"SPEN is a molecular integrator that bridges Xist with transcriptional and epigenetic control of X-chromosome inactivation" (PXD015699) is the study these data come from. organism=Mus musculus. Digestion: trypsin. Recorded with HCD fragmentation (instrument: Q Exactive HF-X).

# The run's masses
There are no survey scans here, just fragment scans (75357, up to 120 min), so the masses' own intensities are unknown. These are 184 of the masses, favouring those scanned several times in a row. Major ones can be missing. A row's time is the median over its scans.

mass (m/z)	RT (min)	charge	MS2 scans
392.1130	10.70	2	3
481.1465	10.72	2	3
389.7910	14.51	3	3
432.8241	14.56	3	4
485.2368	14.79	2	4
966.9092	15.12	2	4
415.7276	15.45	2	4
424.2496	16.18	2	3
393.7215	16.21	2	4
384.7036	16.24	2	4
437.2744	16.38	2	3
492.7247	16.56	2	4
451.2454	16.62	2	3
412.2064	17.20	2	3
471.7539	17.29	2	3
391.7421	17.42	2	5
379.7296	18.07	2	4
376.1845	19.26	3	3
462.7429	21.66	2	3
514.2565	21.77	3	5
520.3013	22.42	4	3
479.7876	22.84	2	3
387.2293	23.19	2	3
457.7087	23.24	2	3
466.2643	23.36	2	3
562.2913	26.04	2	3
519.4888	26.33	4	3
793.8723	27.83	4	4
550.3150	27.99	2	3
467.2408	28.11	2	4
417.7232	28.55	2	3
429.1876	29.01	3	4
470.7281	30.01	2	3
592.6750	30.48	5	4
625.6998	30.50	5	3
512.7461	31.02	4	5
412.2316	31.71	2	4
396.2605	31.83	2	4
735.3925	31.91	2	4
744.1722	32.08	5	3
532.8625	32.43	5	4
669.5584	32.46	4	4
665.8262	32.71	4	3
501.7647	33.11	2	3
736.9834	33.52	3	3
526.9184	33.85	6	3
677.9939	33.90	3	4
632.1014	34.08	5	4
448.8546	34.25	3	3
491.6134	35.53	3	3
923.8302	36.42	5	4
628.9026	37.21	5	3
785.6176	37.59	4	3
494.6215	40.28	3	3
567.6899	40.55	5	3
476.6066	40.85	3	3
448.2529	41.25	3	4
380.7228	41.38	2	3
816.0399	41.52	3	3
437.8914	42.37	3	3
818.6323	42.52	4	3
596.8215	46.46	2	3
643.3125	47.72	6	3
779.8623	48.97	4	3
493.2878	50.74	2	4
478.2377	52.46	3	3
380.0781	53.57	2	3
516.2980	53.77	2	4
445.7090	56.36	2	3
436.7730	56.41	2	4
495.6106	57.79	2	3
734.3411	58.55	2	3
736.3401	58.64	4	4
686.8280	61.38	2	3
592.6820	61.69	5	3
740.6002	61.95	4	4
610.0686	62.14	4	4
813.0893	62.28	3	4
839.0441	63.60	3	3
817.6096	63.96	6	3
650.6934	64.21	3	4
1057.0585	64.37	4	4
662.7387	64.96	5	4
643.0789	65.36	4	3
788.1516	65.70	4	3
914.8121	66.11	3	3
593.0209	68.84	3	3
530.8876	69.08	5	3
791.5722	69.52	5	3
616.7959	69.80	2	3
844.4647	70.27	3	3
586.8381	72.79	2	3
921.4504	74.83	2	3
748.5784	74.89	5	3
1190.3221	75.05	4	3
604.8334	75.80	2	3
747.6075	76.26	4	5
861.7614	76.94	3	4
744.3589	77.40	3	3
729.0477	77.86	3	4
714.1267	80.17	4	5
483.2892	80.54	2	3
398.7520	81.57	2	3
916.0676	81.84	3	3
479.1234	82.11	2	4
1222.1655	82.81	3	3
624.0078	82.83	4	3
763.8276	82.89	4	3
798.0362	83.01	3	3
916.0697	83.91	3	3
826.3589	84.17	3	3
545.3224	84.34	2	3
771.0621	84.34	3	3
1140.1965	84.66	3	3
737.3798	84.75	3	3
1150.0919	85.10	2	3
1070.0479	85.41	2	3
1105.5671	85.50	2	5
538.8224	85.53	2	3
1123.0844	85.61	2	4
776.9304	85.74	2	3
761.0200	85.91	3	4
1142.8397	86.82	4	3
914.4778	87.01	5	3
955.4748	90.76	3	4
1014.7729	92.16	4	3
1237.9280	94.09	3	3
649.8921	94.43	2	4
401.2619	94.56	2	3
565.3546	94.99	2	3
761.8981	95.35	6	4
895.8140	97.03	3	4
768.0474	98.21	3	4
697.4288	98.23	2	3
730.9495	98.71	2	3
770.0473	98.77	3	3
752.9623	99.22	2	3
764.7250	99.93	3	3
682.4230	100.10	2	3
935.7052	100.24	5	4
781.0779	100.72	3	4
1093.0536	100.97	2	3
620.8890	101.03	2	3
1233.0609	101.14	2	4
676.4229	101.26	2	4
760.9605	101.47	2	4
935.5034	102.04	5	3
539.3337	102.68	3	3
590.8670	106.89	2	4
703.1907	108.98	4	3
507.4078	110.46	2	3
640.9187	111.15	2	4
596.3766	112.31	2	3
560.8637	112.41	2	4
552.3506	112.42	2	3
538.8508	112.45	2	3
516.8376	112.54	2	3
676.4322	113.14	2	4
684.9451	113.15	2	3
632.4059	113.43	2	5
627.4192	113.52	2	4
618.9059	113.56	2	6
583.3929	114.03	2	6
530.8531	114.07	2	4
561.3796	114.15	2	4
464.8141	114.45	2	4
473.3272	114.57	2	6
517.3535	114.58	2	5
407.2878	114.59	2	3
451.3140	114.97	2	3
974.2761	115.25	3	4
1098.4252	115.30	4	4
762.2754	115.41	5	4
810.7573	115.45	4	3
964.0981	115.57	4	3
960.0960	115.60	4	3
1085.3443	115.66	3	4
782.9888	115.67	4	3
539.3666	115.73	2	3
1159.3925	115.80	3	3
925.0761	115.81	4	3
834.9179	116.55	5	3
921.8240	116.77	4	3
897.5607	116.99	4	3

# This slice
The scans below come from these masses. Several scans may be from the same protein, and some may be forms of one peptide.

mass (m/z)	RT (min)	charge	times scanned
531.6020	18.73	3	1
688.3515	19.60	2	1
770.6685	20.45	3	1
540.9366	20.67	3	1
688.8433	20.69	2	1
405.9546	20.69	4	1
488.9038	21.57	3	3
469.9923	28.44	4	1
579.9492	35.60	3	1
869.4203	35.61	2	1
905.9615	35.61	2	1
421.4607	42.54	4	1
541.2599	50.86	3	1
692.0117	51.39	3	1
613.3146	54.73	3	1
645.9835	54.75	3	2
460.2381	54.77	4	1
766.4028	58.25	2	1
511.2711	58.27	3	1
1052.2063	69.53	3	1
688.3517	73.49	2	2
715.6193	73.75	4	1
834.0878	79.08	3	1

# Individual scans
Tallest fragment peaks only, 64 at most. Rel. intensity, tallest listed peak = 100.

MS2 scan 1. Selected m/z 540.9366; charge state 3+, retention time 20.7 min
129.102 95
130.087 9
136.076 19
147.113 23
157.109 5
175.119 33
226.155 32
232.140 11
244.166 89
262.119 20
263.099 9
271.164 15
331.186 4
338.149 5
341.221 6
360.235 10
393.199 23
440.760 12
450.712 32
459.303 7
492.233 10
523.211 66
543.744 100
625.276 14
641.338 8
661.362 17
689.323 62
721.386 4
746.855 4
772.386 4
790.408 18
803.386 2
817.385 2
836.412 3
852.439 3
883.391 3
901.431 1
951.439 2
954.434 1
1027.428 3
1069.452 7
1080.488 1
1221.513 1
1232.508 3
Identified fragments: y1 +K (147.113); y2 +P (244.166); y6 (721.386); y7 +D (836.412); y8 +D (951.439); y9 +E (1080.488); b4²⁺ (271.164); b6²⁺ +ED (393.199); b7²⁺ +D (450.712); b9²⁺ +AD (543.744); b10²⁺ +Y (625.276); b11²⁺ +K (689.323); y1-H2O (129.102); y1-NH3 (130.087); y2-H2O (226.155); b7-NH3 (883.391); b8-NH3 (954.434); b9-NH3 (1069.452); b10-NH3 (1232.508); immonium Y (136.076)
Best match: RLRDEDDADYKPK
Probability: 99%

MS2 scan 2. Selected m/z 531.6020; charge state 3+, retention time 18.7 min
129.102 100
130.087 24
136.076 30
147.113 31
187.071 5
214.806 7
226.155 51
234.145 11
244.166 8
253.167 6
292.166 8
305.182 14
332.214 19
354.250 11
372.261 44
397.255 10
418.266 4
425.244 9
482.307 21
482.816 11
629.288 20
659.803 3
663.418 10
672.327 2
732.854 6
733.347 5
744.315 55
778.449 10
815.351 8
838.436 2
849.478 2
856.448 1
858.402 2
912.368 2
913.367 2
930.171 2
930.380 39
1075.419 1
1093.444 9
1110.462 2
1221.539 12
Identified fragments: y1 +K (147.113); y3 +PK (372.261); y5 +YK (663.418); y5²⁺ (332.214); y6 +D (778.449); y7 +A (849.478); y7²⁺ (425.244); b5 (629.288); b6 +D (744.315); b7 +A (815.351); b8 +D (930.380); b9 +Y (1093.444); b10 +K (1221.539); b11²⁺ +P (659.803); y1-H2O (129.102); y1-NH3 (130.087); y3-H2O (354.250); b2-NH3 (253.167); b8-H2O (912.368); int(DA) (187.071); int(KP) (226.155); int(YK) (292.166); immonium Y (136.076); b8-H2O M+1 (913.367)
Best match: LRDEDDADYKPKK
Probability: 99%

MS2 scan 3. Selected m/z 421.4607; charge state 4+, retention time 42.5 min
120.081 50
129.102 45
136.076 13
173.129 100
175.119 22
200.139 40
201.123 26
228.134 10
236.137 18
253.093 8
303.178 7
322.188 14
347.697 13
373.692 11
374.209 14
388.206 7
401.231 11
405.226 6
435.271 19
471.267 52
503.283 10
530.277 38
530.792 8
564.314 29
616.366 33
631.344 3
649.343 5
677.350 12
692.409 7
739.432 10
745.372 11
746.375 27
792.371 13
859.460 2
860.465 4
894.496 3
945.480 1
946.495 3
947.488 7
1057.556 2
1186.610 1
Identified fragments: y1 +R (175.119); y2 +F (322.188); y3 +I (435.271); y4 +E (564.314); y5 +K (692.409); y7 +TT (894.496); y9 +EY (1186.610); immonium F (120.081); immonium Y (136.076)
Best match: MLDHEYTTKEIFR
Probability: 99%
Probable co-eluting peptide: RMLEFDPAQR (3+), giving y2 (303.178); b3 (401.231); y4 (471.267); b4 (530.277); b6 (792.371)

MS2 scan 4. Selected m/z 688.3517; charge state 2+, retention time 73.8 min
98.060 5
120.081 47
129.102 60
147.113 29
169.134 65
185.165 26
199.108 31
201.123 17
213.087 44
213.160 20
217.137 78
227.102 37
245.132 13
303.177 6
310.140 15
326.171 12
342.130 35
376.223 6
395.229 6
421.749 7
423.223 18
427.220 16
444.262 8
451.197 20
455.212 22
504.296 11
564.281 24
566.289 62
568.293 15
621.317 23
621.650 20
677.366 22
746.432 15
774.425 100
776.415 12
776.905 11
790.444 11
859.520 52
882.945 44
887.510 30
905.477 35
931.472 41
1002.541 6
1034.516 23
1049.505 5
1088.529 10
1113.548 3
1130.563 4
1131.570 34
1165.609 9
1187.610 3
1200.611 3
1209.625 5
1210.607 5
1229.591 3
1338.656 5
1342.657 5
Identified fragments: y1 +K (147.113); y4 +NCS (451.197); y5 +I (564.281); y6 +I (677.366); y7 +I (790.444); y8 +D (905.477); y9 +E (1034.516); y10 +P (1131.570); y10²⁺ (566.289); b2 +IM (245.132); b11 (1229.591); y1-H2O (129.102); a2 (217.137); int(PED) (342.130); int(PEDI) (455.212)
Best match: IMPEDIIINCSK
Probability: 99%

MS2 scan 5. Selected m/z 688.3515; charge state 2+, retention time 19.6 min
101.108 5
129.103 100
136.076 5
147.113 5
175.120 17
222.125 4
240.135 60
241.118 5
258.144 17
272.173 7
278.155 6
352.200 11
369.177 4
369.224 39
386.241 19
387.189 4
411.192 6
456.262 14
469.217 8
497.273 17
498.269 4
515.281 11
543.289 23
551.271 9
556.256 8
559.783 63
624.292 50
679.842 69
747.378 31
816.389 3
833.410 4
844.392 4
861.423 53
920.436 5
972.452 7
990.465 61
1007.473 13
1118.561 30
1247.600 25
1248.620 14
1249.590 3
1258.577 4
Identified fragments: y1 +R (175.120); y2 +P (272.173); y3 +P (369.224); y4 +S (456.262); y5 +S (543.289); y7 +GF (747.378); y8 +N (861.423); y9 +E (990.465); y10 +K (1118.561); y10²⁺ (559.783); y11 +E (1247.600); b2 +KE (258.144); b3 +K (386.241); b4 +E (515.281); b7 +NGF (833.410); b8 +S (920.436); b9 +S (1007.473); y3-NH3 (352.200); y8-NH3 (844.392); y9-H2O (972.452); y10-NH3²⁺ (551.271); b2-H2O (240.135); b2-NH3 (241.118); b4-H2O (497.273); b7-NH3 (816.389); a1 (101.108); precursor-NH3²⁺ (679.842); int(SSPP) (369.177); int(EKE) (387.189)
Best match: KEKENGFSSPPR
Probability: 99%

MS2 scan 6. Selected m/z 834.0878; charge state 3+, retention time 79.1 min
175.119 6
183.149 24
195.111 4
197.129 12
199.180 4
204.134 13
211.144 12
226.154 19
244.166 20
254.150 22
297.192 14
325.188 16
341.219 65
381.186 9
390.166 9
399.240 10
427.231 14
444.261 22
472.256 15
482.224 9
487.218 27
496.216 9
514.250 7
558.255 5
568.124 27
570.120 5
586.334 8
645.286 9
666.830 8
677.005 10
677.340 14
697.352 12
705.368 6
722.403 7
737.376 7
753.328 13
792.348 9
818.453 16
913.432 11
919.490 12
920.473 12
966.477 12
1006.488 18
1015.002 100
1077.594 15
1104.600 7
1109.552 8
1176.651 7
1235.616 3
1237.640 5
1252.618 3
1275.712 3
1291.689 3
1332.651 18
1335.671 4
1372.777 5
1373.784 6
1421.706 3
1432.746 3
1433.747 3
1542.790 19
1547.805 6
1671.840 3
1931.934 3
Identified fragments: y2 +GK (204.134); y4 +YD (482.224); y5 +Y (645.286); y6 +F (792.348); y10 (1235.616); y11 +P (1332.651); y11²⁺ (666.830); y13 +PL (1542.790); y14 +E (1671.840); y16 +PY (1931.934); y16²⁺ (966.477); y17²⁺ +P (1015.002); b3 +GPV (254.150); b5 +FA (472.256); y17-NH3²⁺ (1006.488); b17-H2O²⁺ (919.490); a3 (226.154); a5 (444.261); int(PYE) (390.166); int(PPYE) (487.218); int(PPYEPL) (697.352)
Best match: GPVFAPPYEPLPESVKFYYDGK
Probability: 98%

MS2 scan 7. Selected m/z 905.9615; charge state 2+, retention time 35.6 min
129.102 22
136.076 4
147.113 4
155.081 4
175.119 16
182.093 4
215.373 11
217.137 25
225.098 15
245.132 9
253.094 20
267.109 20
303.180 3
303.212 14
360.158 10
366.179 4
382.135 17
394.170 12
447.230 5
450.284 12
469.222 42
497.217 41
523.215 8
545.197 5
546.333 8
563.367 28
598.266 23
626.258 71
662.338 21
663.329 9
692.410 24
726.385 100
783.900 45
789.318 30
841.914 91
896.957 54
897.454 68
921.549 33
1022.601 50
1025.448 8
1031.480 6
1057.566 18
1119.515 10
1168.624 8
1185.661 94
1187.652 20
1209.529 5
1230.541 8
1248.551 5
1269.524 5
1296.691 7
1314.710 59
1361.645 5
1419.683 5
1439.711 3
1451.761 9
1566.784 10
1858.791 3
Compared with scan 3, the neutral mass is about 128.09 Da heavier. Moved by the same mass: that scan's y1 to 303.212 (y2 here), y2 to 450.284 (y3 here), y3 to 563.367 (y4 here), y4 to 692.410 (y5 here), y7 to 1022.601 (y8 here).
Identified fragments: y1 +K (147.113); y2 +R (303.212); y3 +F (450.284); y4 +I (563.367); y5 +E (692.410); y7 +TK (921.549); y8 +T (1022.601); y9 +Y (1185.661); y10 +E (1314.710); y11 +H (1451.761); y11²⁺ (726.385); y12 +D (1566.784); y12²⁺ (783.900); b2 +ML (245.132); b3 +D (360.158); b4 +H (497.217); b5 +E (626.258); b6 +Y (789.318); b9 +TTK (1119.515); b10 +E (1248.551); b11 +I (1361.645); y1-H2O (129.102); y4-NH3 (546.333); y9-NH3 (1168.624); y10-H2O (1296.691); b10-H2O (1230.541); a2 (217.137); a4 (469.222); a5 (598.266); precursor-H2O²⁺ (896.957); precursor-NH3²⁺ (897.454); int(DH-CO) (225.098); int(DH) (253.094); int(HE) (267.109); int(LDH) (366.179); int(DHE) (382.135); int(DHEY) (545.197); immonium Y (136.076)
Best match: MLDHEYTTKEIFRK
Probability: 99%

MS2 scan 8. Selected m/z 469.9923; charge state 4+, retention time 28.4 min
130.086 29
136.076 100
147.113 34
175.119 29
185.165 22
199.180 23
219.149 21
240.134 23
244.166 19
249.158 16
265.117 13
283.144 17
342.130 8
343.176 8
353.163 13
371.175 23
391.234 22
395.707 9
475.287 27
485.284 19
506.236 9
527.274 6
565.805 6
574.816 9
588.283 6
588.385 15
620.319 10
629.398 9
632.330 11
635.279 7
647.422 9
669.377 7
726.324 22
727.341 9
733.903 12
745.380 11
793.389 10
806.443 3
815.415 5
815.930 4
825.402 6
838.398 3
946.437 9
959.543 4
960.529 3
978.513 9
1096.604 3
Identified fragments: y1 +K (147.113); y3 +PF (391.234); y5 +KK (647.422); y8 +SED (978.513); y10²⁺ +GL (574.816); y11²⁺ +D (632.330); y13²⁺ +PE (745.380); y1-NH3 (130.086); y8-H2O (960.529); y10-H2O²⁺ (565.805); b2-NH3 (240.134); b3-NH3 (371.175); int(PED) (342.130)
Best match: QKMPEDGLSEDKKPFK
Probability: 90%

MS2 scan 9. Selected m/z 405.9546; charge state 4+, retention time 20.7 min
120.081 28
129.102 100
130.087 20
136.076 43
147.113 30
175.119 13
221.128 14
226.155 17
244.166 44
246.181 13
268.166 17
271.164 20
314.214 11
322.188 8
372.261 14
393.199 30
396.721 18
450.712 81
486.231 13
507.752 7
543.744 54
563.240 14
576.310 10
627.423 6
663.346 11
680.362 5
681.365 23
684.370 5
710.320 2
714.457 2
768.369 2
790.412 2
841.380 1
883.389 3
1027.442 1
Same neutral mass as scan 1, in a different charge state and at about the same time. Shared peaks include that scan's b4²⁺, b6²⁺, b7²⁺, b9²⁺, y1 and y2.
Identified fragments: y1 +K (147.113); y2 +P (244.166); y3 +K (372.261); y4²⁺ +Y (268.166); b4²⁺ (271.164); b6²⁺ +ED (393.199); b7²⁺ +D (450.712); b8²⁺ +A (486.231); b9²⁺ +D (543.744); y1-H2O (129.102); y1-NH3 (130.087); y2-H2O (226.155); b6-NH3 (768.369); b7-NH3 (883.389); immonium Y (136.076)
Best match: RLRDEDDADYKPK
Probability: 99%

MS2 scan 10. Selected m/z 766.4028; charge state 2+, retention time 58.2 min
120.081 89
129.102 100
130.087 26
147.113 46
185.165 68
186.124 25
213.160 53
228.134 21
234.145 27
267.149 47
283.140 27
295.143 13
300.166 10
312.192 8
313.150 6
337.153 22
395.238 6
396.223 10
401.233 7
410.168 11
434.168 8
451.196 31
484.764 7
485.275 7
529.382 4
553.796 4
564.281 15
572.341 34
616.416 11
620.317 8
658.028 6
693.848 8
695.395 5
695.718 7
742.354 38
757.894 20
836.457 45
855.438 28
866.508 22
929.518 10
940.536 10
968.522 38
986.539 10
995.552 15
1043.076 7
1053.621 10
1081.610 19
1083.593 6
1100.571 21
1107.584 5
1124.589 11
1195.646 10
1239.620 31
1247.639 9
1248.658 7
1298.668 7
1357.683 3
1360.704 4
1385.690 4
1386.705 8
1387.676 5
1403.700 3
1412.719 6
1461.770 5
Relative to scan 4, this peptide measures about 156.10 Da heavier. Shared peaks include that scan's y1, y4 and y5. Moved by the same mass: that scan's b2 to 401.233 (b3 here), b11 to 1385.690 (b12 here).
Identified fragments: y1 +K (147.113); y2 +S (234.145); y3 +C (337.153); y4 +N (451.196); y5 +I (564.281); b3 +RIM (401.233); b6 +PED (742.354); b7 +I (855.438); b8 +I (968.522); b8²⁺ (484.764); b9 +I (1081.610); b10 +N (1195.646); b11 +C (1298.668); b12 +S (1385.690); y1-H2O (129.102); y1-NH3 (130.087); y4-NH3 (434.168); y12-H2O (1357.683); precursor-NH3²⁺ (757.894)
Best match: RIMPEDIIINCSK
Probability: 99%
Probable co-eluting peptide: FFDEESYSLLRK (2+), giving b2 (295.143); b3 (410.168); y4 (529.382); y5 (616.416); y7 (866.508); y8 (995.552); y9 (1124.589); y10 (1239.620)

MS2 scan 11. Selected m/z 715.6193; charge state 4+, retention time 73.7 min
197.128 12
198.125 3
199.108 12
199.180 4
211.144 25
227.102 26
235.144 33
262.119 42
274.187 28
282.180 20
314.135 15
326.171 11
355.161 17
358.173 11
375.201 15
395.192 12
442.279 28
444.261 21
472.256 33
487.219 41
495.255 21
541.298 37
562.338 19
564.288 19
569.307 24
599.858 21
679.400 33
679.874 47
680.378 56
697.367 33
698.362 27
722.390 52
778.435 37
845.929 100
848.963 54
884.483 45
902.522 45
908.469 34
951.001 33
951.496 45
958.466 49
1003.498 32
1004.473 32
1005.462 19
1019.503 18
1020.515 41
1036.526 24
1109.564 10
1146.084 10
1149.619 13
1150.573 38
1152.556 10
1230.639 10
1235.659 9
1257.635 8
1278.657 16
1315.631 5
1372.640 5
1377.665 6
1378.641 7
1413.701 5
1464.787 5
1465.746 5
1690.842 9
Identified fragments: y5 (562.338); y8 +YYD (1003.498); y10 +KF (1278.657); y14 (1690.842); y14²⁺ (845.929); y14³⁺ (564.288); y16²⁺ +PL (951.001); b5 (472.256); b6 +P (569.307); b9 +PYE (958.466); a5 (444.261); int(PES) (314.135); int(PPYE) (487.219); int(PESVK) (541.298); y16²⁺ M+1 (951.496)
Best match: GPVFAPPYEPLPESVKFYYDGKVMK selected as M+1
Probability: 90%

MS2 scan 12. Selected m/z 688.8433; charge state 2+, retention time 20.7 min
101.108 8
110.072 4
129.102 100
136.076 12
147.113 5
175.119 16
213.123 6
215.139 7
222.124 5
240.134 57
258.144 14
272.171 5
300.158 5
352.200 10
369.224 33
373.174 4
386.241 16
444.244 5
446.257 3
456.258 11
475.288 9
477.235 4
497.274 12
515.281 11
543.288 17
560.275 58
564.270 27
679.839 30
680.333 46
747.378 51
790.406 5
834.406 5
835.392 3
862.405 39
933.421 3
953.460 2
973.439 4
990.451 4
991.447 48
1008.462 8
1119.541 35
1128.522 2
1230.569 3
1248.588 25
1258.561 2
Relative to scan 5, the neutral mass is about 0.98 Da heavier. The peaks in common include that scan's b3, b4, y1, y2, y3, y4, y5 and y7. Moved by the same mass: that scan's b7 to 834.406, b9 to 1008.462, y8 to 862.405, y9 to 991.447, y10 to 1119.541.
Identified fragments: y1 +R (175.119); y2 +P (272.171); y3 +P (369.224); y4 +S (456.258); y5 +S (543.288); y7 +GF (747.378); y8 +N[Deamidated] (862.405); y9 +E (991.447); y10 +K (1119.541); y10²⁺ (560.275); y11 +E (1248.588); b2 +KE (258.144); b3 +K (386.241); b4 +E (515.281); b7 +N[Deamidated]GF (834.406); b9 +SS (1008.462); y3-NH3 (352.200); y9-H2O (973.439); y11-H2O (1230.569); b2-H2O (240.134); b4-H2O (497.274); b9-H2O (990.451); a1 (101.108); precursor-H2O²⁺ (679.839); precursor-NH3²⁺ (680.333); int(KEN[Deamidated]) (373.174)
Best match: KEKEN[Deamidated]GFSSPPR
Probability: 99%

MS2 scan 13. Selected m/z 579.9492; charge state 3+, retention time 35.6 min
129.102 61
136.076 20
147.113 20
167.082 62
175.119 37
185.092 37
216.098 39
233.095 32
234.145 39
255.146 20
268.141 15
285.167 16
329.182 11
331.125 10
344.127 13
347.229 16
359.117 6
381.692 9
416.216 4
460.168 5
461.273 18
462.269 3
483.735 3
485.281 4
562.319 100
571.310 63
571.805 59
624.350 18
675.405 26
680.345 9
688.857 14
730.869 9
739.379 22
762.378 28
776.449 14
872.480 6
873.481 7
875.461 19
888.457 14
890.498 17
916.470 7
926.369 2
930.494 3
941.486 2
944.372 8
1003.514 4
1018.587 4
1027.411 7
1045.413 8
Identified fragments: y1 +K (147.113); y2 +S (234.145); y3 +L (347.229); y4 +N (461.273); y5 +T (562.319); y6 +I (675.405); y7 +T (776.449); y8 +N (890.498); y9 +K (1018.587); y12²⁺ +NDE (688.857); y13²⁺ +T (739.379); y1-H2O (129.102); y8-H2O (872.480); y12-NH3²⁺ (680.345); y13-NH3²⁺ (730.869); b3-H2O (344.127); b8-H2O (944.372); b9-H2O (1045.413); a2 (233.095); int(NTI) (329.182); int(TND) (331.125); int(NDE) (359.117); int(TNLS) (416.216); int(TNDE) (460.168); y8-H2O M+1 (873.481)
Best match: EMTNDEKNTITNLSK
Probability: 99%

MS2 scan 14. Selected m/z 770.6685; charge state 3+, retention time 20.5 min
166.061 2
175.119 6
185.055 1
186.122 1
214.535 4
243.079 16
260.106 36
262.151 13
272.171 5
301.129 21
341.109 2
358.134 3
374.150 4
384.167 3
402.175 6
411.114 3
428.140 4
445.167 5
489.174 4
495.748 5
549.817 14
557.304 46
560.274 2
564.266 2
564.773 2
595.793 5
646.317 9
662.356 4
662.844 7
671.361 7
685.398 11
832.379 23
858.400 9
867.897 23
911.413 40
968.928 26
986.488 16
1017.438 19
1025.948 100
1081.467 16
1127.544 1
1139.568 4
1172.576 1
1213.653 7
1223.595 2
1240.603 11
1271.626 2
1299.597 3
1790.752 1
Identified fragments: y1 +R (175.119); y2 +S (262.151); y8²⁺ (495.748); y9²⁺ +E (560.274); y10²⁺ +A (595.793); y11²⁺ +T (646.317); y14²⁺ +ENE (832.379); y15²⁺ +A (867.897); y16²⁺ +S (911.413); y17²⁺ +D (968.928); y18²⁺ +N (1025.948); b2 +MQ (260.106); b3 +N (374.150); b4 +D (489.174); y10-H2O (1172.576); y18-NH3²⁺ (1017.438); y19-NH3²⁺ (1081.467); b2-NH3 (243.079); int(QND) (358.134); int(QNDS) (445.167)
Best match: MQNDSAENETAEGEEKRESR
Probability: 99%

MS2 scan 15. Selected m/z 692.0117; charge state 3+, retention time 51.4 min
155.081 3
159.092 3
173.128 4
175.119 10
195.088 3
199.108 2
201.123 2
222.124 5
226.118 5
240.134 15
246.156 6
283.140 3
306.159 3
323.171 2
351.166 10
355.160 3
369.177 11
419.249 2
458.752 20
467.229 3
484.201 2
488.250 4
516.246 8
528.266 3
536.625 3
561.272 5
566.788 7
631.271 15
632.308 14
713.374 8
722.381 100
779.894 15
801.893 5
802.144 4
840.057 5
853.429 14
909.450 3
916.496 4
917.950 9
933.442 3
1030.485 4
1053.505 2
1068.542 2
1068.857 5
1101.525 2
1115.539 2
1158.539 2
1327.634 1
Identified fragments: y1 +R (175.119); y9 (916.496); y9²⁺ (458.752); y11²⁺ +TD (566.788); y14²⁺ +PTI (722.381); y15²⁺ +D (779.894); y16²⁺ +F (853.429); y17²⁺ +E (917.950); b2 +[Gln->pyro-Glu]-QK (240.134); b3 +E (369.177); b4 +F (516.246); b5 +D (631.271); b10 (1158.539); y11-NH3 (1115.539); y14-H2O²⁺ (713.374); b2-H2O (222.124); b3-H2O (351.166); a4 (488.250); int(GP) (155.081); int(SL-CO) (173.128); int(PT) (199.108); int(SL) (201.123); int(PTITD) (528.266)
Best match: [Gln->pyro-Glu]-QKEFDPTITDGSLSGPSRR
Probability: 90%

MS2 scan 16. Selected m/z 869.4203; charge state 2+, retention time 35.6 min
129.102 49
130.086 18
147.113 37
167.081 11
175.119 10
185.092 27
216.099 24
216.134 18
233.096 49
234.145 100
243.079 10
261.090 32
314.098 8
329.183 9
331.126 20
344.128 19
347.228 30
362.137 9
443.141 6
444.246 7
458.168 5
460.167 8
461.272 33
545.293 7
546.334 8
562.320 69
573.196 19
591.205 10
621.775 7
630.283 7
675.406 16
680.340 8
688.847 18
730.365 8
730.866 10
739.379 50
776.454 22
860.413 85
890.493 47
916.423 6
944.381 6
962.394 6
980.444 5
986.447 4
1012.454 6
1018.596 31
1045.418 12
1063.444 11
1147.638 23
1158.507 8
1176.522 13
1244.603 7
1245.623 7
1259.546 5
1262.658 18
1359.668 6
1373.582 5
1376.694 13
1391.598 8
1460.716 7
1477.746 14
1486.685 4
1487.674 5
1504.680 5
Same neutral mass as scan 13, in a different charge state and at about the same time. Recurring here: that scan's y4, y5, y6, y7, y8, y9, y12²⁺ and y13²⁺.
Identified fragments: y1 +K (147.113); y2 +S (234.145); y3 +L (347.228); y4 +N (461.272); y5 +T (562.320); y6 +I (675.406); y7 +T (776.454); y8 +N (890.493); y9 +K (1018.596); y10 +E (1147.638); y11 +D (1262.658); y12 +N (1376.694); y12²⁺ (688.847); y13 +T (1477.746); y13²⁺ (739.379); b2 +EM (261.090); b3 +T (362.137); b5 +ND (591.205); b8 +EKN (962.394); b9 +T (1063.444); b10 +I (1176.522); b12 +TN (1391.598); b13 +L (1504.680); y1-H2O (129.102); y1-NH3 (130.086); y2-H2O (216.134); y4-NH3 (444.246); y5-NH3 (545.293); y11-NH3 (1245.623); y12-NH3 (1359.668); y12-NH3²⁺ (680.340); y13-NH3 (1460.716); y13-H2O²⁺ (730.365); y13-NH3²⁺ (730.866); b2-H2O (243.079); b3-H2O (344.128); b4-H2O (458.168); b5-H2O (573.196); b8-H2O (944.381); b9-H2O (1045.418); b10-H2O (1158.507); b11-H2O (1259.546); b11-H2O²⁺ (630.283); b12-H2O (1373.582); b13-H2O (1486.685); b13-NH3 (1487.674); a2 (233.096); precursor-H2O²⁺ (860.413); int(TN) (216.099); int(NTI) (329.183); int(TND) (331.126); int(TNDE) (460.167)
Best match: EMTNDEKNTITNLSK
Probability: 99%

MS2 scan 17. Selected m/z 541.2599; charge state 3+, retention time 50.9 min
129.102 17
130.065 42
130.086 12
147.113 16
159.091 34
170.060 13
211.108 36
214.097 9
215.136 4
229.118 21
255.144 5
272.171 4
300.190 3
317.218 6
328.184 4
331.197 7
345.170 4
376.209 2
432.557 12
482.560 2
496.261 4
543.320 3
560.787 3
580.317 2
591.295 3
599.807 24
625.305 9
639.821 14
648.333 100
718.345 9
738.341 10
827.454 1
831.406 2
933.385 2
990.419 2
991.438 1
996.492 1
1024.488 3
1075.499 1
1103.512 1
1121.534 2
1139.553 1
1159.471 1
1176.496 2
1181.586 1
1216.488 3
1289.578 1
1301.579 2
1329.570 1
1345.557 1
Identified fragments: y1 +K (147.113); y3 +GI (317.218); y5 +PE (543.320); y8²⁺ +ERY (496.261); y9²⁺ +E (560.787); y10²⁺ +E (625.305); y11²⁺ +W (718.345); b8 (1176.496); b11²⁺ +EGI (738.341); y1-H2O (129.102); y1-NH3 (130.086); y3-NH3 (300.190); b8-NH3 (1159.471); b10-NH3 (1345.557); a2 (345.170); immonium W (159.091)
Best match: WWEEERYPEGIK
Probability: 99%

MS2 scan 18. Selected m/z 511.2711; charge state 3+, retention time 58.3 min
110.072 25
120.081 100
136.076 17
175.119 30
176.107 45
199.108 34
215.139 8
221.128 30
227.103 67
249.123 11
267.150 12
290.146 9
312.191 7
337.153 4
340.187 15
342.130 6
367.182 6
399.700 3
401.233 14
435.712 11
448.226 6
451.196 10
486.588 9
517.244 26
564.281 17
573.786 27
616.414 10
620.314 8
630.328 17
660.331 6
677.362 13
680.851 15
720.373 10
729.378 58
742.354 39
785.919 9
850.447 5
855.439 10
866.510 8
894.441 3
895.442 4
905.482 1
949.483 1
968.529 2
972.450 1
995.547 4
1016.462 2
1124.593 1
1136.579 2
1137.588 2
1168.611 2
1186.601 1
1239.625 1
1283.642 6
Same neutral mass as scan 10, in a different charge state and at about the same time. Recurring here: that scan's b3, b6, b7, b8, y3, y4 and y5.
Identified fragments: y3 +CSK (337.153); y4 +N (451.196); y5 +I (564.281); y6 +I (677.362); y8 +DI (905.482); b3 +RIM (401.233); b6 +PED (742.354); b7 +I (855.439); b8 +I (968.529); y6-NH3 (660.331)
Best match: RIMPEDIIINCSK
Probability: 90%
Probable co-eluting peptide: FFDEESYSLLRK (3+), giving y5 (616.414); y7 (866.510); y8 (995.547); y9 (1124.593); y10 (1239.625)

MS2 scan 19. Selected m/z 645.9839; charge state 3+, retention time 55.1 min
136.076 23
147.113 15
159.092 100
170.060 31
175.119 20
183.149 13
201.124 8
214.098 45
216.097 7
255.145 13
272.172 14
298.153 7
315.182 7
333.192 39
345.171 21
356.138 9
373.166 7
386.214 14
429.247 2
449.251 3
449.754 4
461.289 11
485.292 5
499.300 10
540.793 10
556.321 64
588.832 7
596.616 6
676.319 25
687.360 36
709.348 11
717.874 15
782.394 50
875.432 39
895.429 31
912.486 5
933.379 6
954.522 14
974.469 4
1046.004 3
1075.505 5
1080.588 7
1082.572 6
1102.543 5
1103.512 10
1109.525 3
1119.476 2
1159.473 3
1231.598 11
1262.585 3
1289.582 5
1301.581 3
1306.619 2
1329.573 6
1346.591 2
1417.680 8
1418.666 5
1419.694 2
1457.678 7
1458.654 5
Compared with scan 17, the neutral mass is about 314.17 Da heavier. Shared peaks include scan 17's y1. Shifted by that mass, divided by the ion's charge: that scan's b11²⁺ to 895.429 (b13²⁺ here), y9²⁺ to 717.874 (y11²⁺ here), y10²⁺ to 782.394 (y12²⁺ here), y11²⁺ to 875.432 (y13²⁺ here).
Identified fragments: y1 +K (147.113); y2 +W (333.192); y3 +K (461.289); y7²⁺ (429.247); y9²⁺ +RY (588.832); y11²⁺ +EE (717.874); y12²⁺ +E (782.394); y13²⁺ +W (875.432); b2 +WW (373.166); b13²⁺ (895.429); y2-H2O (315.182); b8-NH3 (1159.473); a2 (345.171); immonium Y (136.076); immonium W (159.092)
Best match: WWEEERYPEGIKWK
Probability: 99%

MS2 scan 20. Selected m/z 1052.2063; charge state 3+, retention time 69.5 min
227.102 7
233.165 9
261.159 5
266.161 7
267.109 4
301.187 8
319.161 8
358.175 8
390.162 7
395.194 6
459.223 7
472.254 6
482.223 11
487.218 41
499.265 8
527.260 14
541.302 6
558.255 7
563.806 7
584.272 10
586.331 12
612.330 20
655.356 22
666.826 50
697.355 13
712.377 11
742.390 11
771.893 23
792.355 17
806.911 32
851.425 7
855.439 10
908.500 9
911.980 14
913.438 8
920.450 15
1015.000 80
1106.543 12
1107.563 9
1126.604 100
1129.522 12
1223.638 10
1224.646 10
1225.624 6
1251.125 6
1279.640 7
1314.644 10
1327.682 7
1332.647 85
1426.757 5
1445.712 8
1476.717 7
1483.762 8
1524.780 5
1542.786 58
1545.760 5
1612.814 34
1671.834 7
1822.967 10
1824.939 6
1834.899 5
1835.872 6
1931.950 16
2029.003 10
Against scan 6, the neutral mass is about 654.36 Da heavier. Shared peaks include that scan's y4, y6, y11, y11²⁺, y13, y14, y16 and y17²⁺. Moved by the same mass: that scan's b3 to 908.500 (b8 here), b5 to 1126.604 (b10 here).
Identified fragments: y3 +DGK (319.161); y4 +Y (482.223); y6 +FY (792.355); y7 +K (920.450); y9 +SV (1106.543); y11 +PE (1332.647); y11²⁺ (666.826); y13 +PL (1542.786); y13²⁺ (771.893); y14 +E (1671.834); y15 +Y (1834.899); y16 +P (1931.950); y17 +P (2029.003); y17²⁺ (1015.000); b2 +FL (261.159); b4 +EH (527.260); b5 +K (655.356); b6 +G (712.377); b8 +PV (908.500); b10 +FA (1126.604); b10²⁺ (563.806); b11²⁺ +P (612.330); b13 +PY (1483.762); b13²⁺ (742.390); b14 +E (1612.814); b14²⁺ (806.911); b15²⁺ +P (855.439); b16 +L (1822.967); b16²⁺ (911.980); y11-H2O (1314.644); y13-H2O (1524.780); a2 (233.165); a4 (499.265); int(EP) (227.102); int(HK) (266.161); int(EH) (267.109); int(PPY) (358.175); int(PPYE) (487.218); int(PESVK) (541.302); int(PPYEP) (584.272); int(PPYEPL) (697.355)
Best match: FLEHKGPVFAPPYEPLPESVKFYYDGK
Probability: 99%

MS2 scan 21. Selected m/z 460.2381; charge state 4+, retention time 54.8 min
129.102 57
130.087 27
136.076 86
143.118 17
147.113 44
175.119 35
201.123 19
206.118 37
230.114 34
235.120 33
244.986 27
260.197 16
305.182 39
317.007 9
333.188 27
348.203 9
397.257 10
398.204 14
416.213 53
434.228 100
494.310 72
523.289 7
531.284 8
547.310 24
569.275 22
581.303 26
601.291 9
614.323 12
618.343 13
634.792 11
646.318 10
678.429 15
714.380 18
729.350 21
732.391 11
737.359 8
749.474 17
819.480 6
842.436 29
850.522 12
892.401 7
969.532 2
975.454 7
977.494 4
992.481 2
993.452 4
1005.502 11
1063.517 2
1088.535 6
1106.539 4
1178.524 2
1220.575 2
Identified fragments: y1 +K (147.113); y3 +GT (305.182); y4 +E (434.228); y5 +I (547.310); y6 +A (618.343); y7 +N (732.391); b6 (714.380); b7 +Q (842.436); b8 +Y (1005.502); b9 +T (1106.539); b11²⁺ +NA (646.318); y1-H2O (129.102); y1-NH3 (130.087); y4-H2O (416.213); b9-H2O (1088.535); a2 (201.123); immonium Y (136.076)
Best match: IDSRLEQYTNAIEGTK
Probability: 99%

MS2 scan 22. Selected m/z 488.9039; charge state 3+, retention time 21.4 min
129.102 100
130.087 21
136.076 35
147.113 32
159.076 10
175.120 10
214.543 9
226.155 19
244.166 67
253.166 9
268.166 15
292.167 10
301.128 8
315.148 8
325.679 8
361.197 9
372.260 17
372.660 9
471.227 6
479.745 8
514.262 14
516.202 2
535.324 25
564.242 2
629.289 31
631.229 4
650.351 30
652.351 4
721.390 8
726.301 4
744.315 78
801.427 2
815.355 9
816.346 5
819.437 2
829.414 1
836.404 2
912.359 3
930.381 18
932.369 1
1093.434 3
Relative to scan 2, the neutral mass is about 128.09 Da lighter. Shared peaks include scan 2's b5, b6, b7, b8, b9 and y1. Shifted by that mass, divided by the ion's charge: that scan's y3 to 244.166 (y2 here), y5 to 535.324 (y4 here), y5²⁺ to 268.166 (y4²⁺ here), y6 to 650.351 (y5 here), y7 to 721.390 (y6 here).
Identified fragments: y1 +K (147.113); y2 +P (244.166); y3 +K (372.260); y4 +Y (535.324); y4²⁺ (268.166); y5 +D (650.351); y5²⁺ (325.679); y6 +A (721.390); y6²⁺ (361.197); b4 (514.262); b5 +D (629.289); b5²⁺ (315.148); b6 +D (744.315); b6²⁺ (372.660); b7 +A (815.355); b8 +D (930.381); b9 +Y (1093.434); y1-H2O (129.102); y1-NH3 (130.087); y2-H2O (226.155); b2-NH3 (253.166); b6-H2O (726.301); int(YK) (292.167); int(RDED) (516.202); immonium Y (136.076)
Best match: LRDEDDADYKPK
Probability: 99%

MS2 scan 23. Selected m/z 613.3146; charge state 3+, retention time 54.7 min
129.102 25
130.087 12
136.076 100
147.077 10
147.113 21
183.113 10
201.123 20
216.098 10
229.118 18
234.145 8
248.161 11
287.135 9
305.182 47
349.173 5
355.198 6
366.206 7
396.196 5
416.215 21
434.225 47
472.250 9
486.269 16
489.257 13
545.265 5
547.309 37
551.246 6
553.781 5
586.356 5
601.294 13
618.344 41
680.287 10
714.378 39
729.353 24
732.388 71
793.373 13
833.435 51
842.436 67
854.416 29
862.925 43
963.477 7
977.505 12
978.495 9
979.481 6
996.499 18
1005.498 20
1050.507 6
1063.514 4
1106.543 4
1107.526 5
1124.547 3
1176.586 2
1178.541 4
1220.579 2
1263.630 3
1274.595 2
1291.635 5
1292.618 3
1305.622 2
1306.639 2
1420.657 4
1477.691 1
Same neutral mass as scan 21, at another charge and at about the same time. Recurring here: scan 21's b8, b9, y1, y3, y4, y5, y6 and y7.
Identified fragments: y1 +K (147.113); y2 +T (248.161); y3 +G (305.182); y4 +E (434.225); y5 +I (547.309); y6 +A (618.344); y7 +N (732.388); y8 +T (833.435); y9 +Y (996.499); y10 +Q (1124.547); y15²⁺ (862.925); b2 +ID (229.118); b4 +SR (472.250); b6 +LE (714.378); b7 +Q (842.436); b8 +Y (1005.498); b9 +T (1106.543); b9²⁺ (553.781); b10 +N (1220.579); b11 +A (1291.635); y1-H2O (129.102); y1-NH3 (130.087); y4-H2O (416.215); y9-H2O (978.495); y9-NH3 (979.481); y10-NH3 (1107.526); y15-NH3²⁺ (854.416); b9-NH3²⁺ (545.265); b11-NH3 (1274.595); a2 (201.123); a8 (977.505); a11 (1263.630); int(TN) (216.098); int(TNA) (287.135); int(SRLE) (486.269); immonium Y (136.076)
Best match: IDSRLEQYTNAIEGTK
Probability: 98%

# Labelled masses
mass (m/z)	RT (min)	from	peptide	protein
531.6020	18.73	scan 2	LRDEDDADYKPKK	Top1
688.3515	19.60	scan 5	KEKENGFSSPPR	Top1
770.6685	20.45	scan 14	MQNDSAENETAEGEEKRESR	Cald1
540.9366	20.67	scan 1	RLRDEDDADYKPK	Top1
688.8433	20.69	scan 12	KEKEN[Deamidated]GFSSPPR	Top1
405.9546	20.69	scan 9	RLRDEDDADYKPK	Top1
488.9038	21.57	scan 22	LRDEDDADYKPK	Top1
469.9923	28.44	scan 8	QKMPEDGLSEDKKPFK	Cald1
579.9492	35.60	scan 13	EMTNDEKNTITNLSK	Top1
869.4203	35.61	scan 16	EMTNDEKNTITNLSK	Top1
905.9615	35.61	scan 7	MLDHEYTTKEIFRK	Top1
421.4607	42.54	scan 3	MLDHEYTTKEIFR	Top1
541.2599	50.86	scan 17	WWEEERYPEGIK	Top1
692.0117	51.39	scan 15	[Gln->pyro-Glu]-QKEFDPTITDGSLSGPSRR	Cald1
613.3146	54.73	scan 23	IDSRLEQYTNAIEGTK	Cald1
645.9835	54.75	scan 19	WWEEERYPEGIKWK	Top1
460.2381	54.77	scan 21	IDSRLEQYTNAIEGTK	Cald1
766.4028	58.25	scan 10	RIMPEDIIINCSK	Top1
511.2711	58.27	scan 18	RIMPEDIIINCSK	Top1
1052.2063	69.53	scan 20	FLEHKGPVFAPPYEPLPESVKFYYDGK	Top1
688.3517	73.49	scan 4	IMPEDIIINCSK	Top1
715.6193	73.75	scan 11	GPVFAPPYEPLPESVKFYYDGKVMK selected as M+1	Top1
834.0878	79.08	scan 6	GPVFAPPYEPLPESVKFYYDGK	Top1

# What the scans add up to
- Scans 1, 2, 3, 4, 5, 6, 7, 9, 10, 11, 12, 13, 16, 17, 18, 19, 20 and 22: 14 peptides of DNA topoisomerase 1 (Top1, Q04750). These scans cover residues 106-117, 140-153, 207-250, 265-278, 287-301 and 378-390 of its 767 residues.
- Scans 8, 14, 15, 21 and 23: 4 peptides of Caldesmon 1 (Cald1, E9QA16). These scans cover residues 118-156, 364-379 and 418-433 of its 536 residues.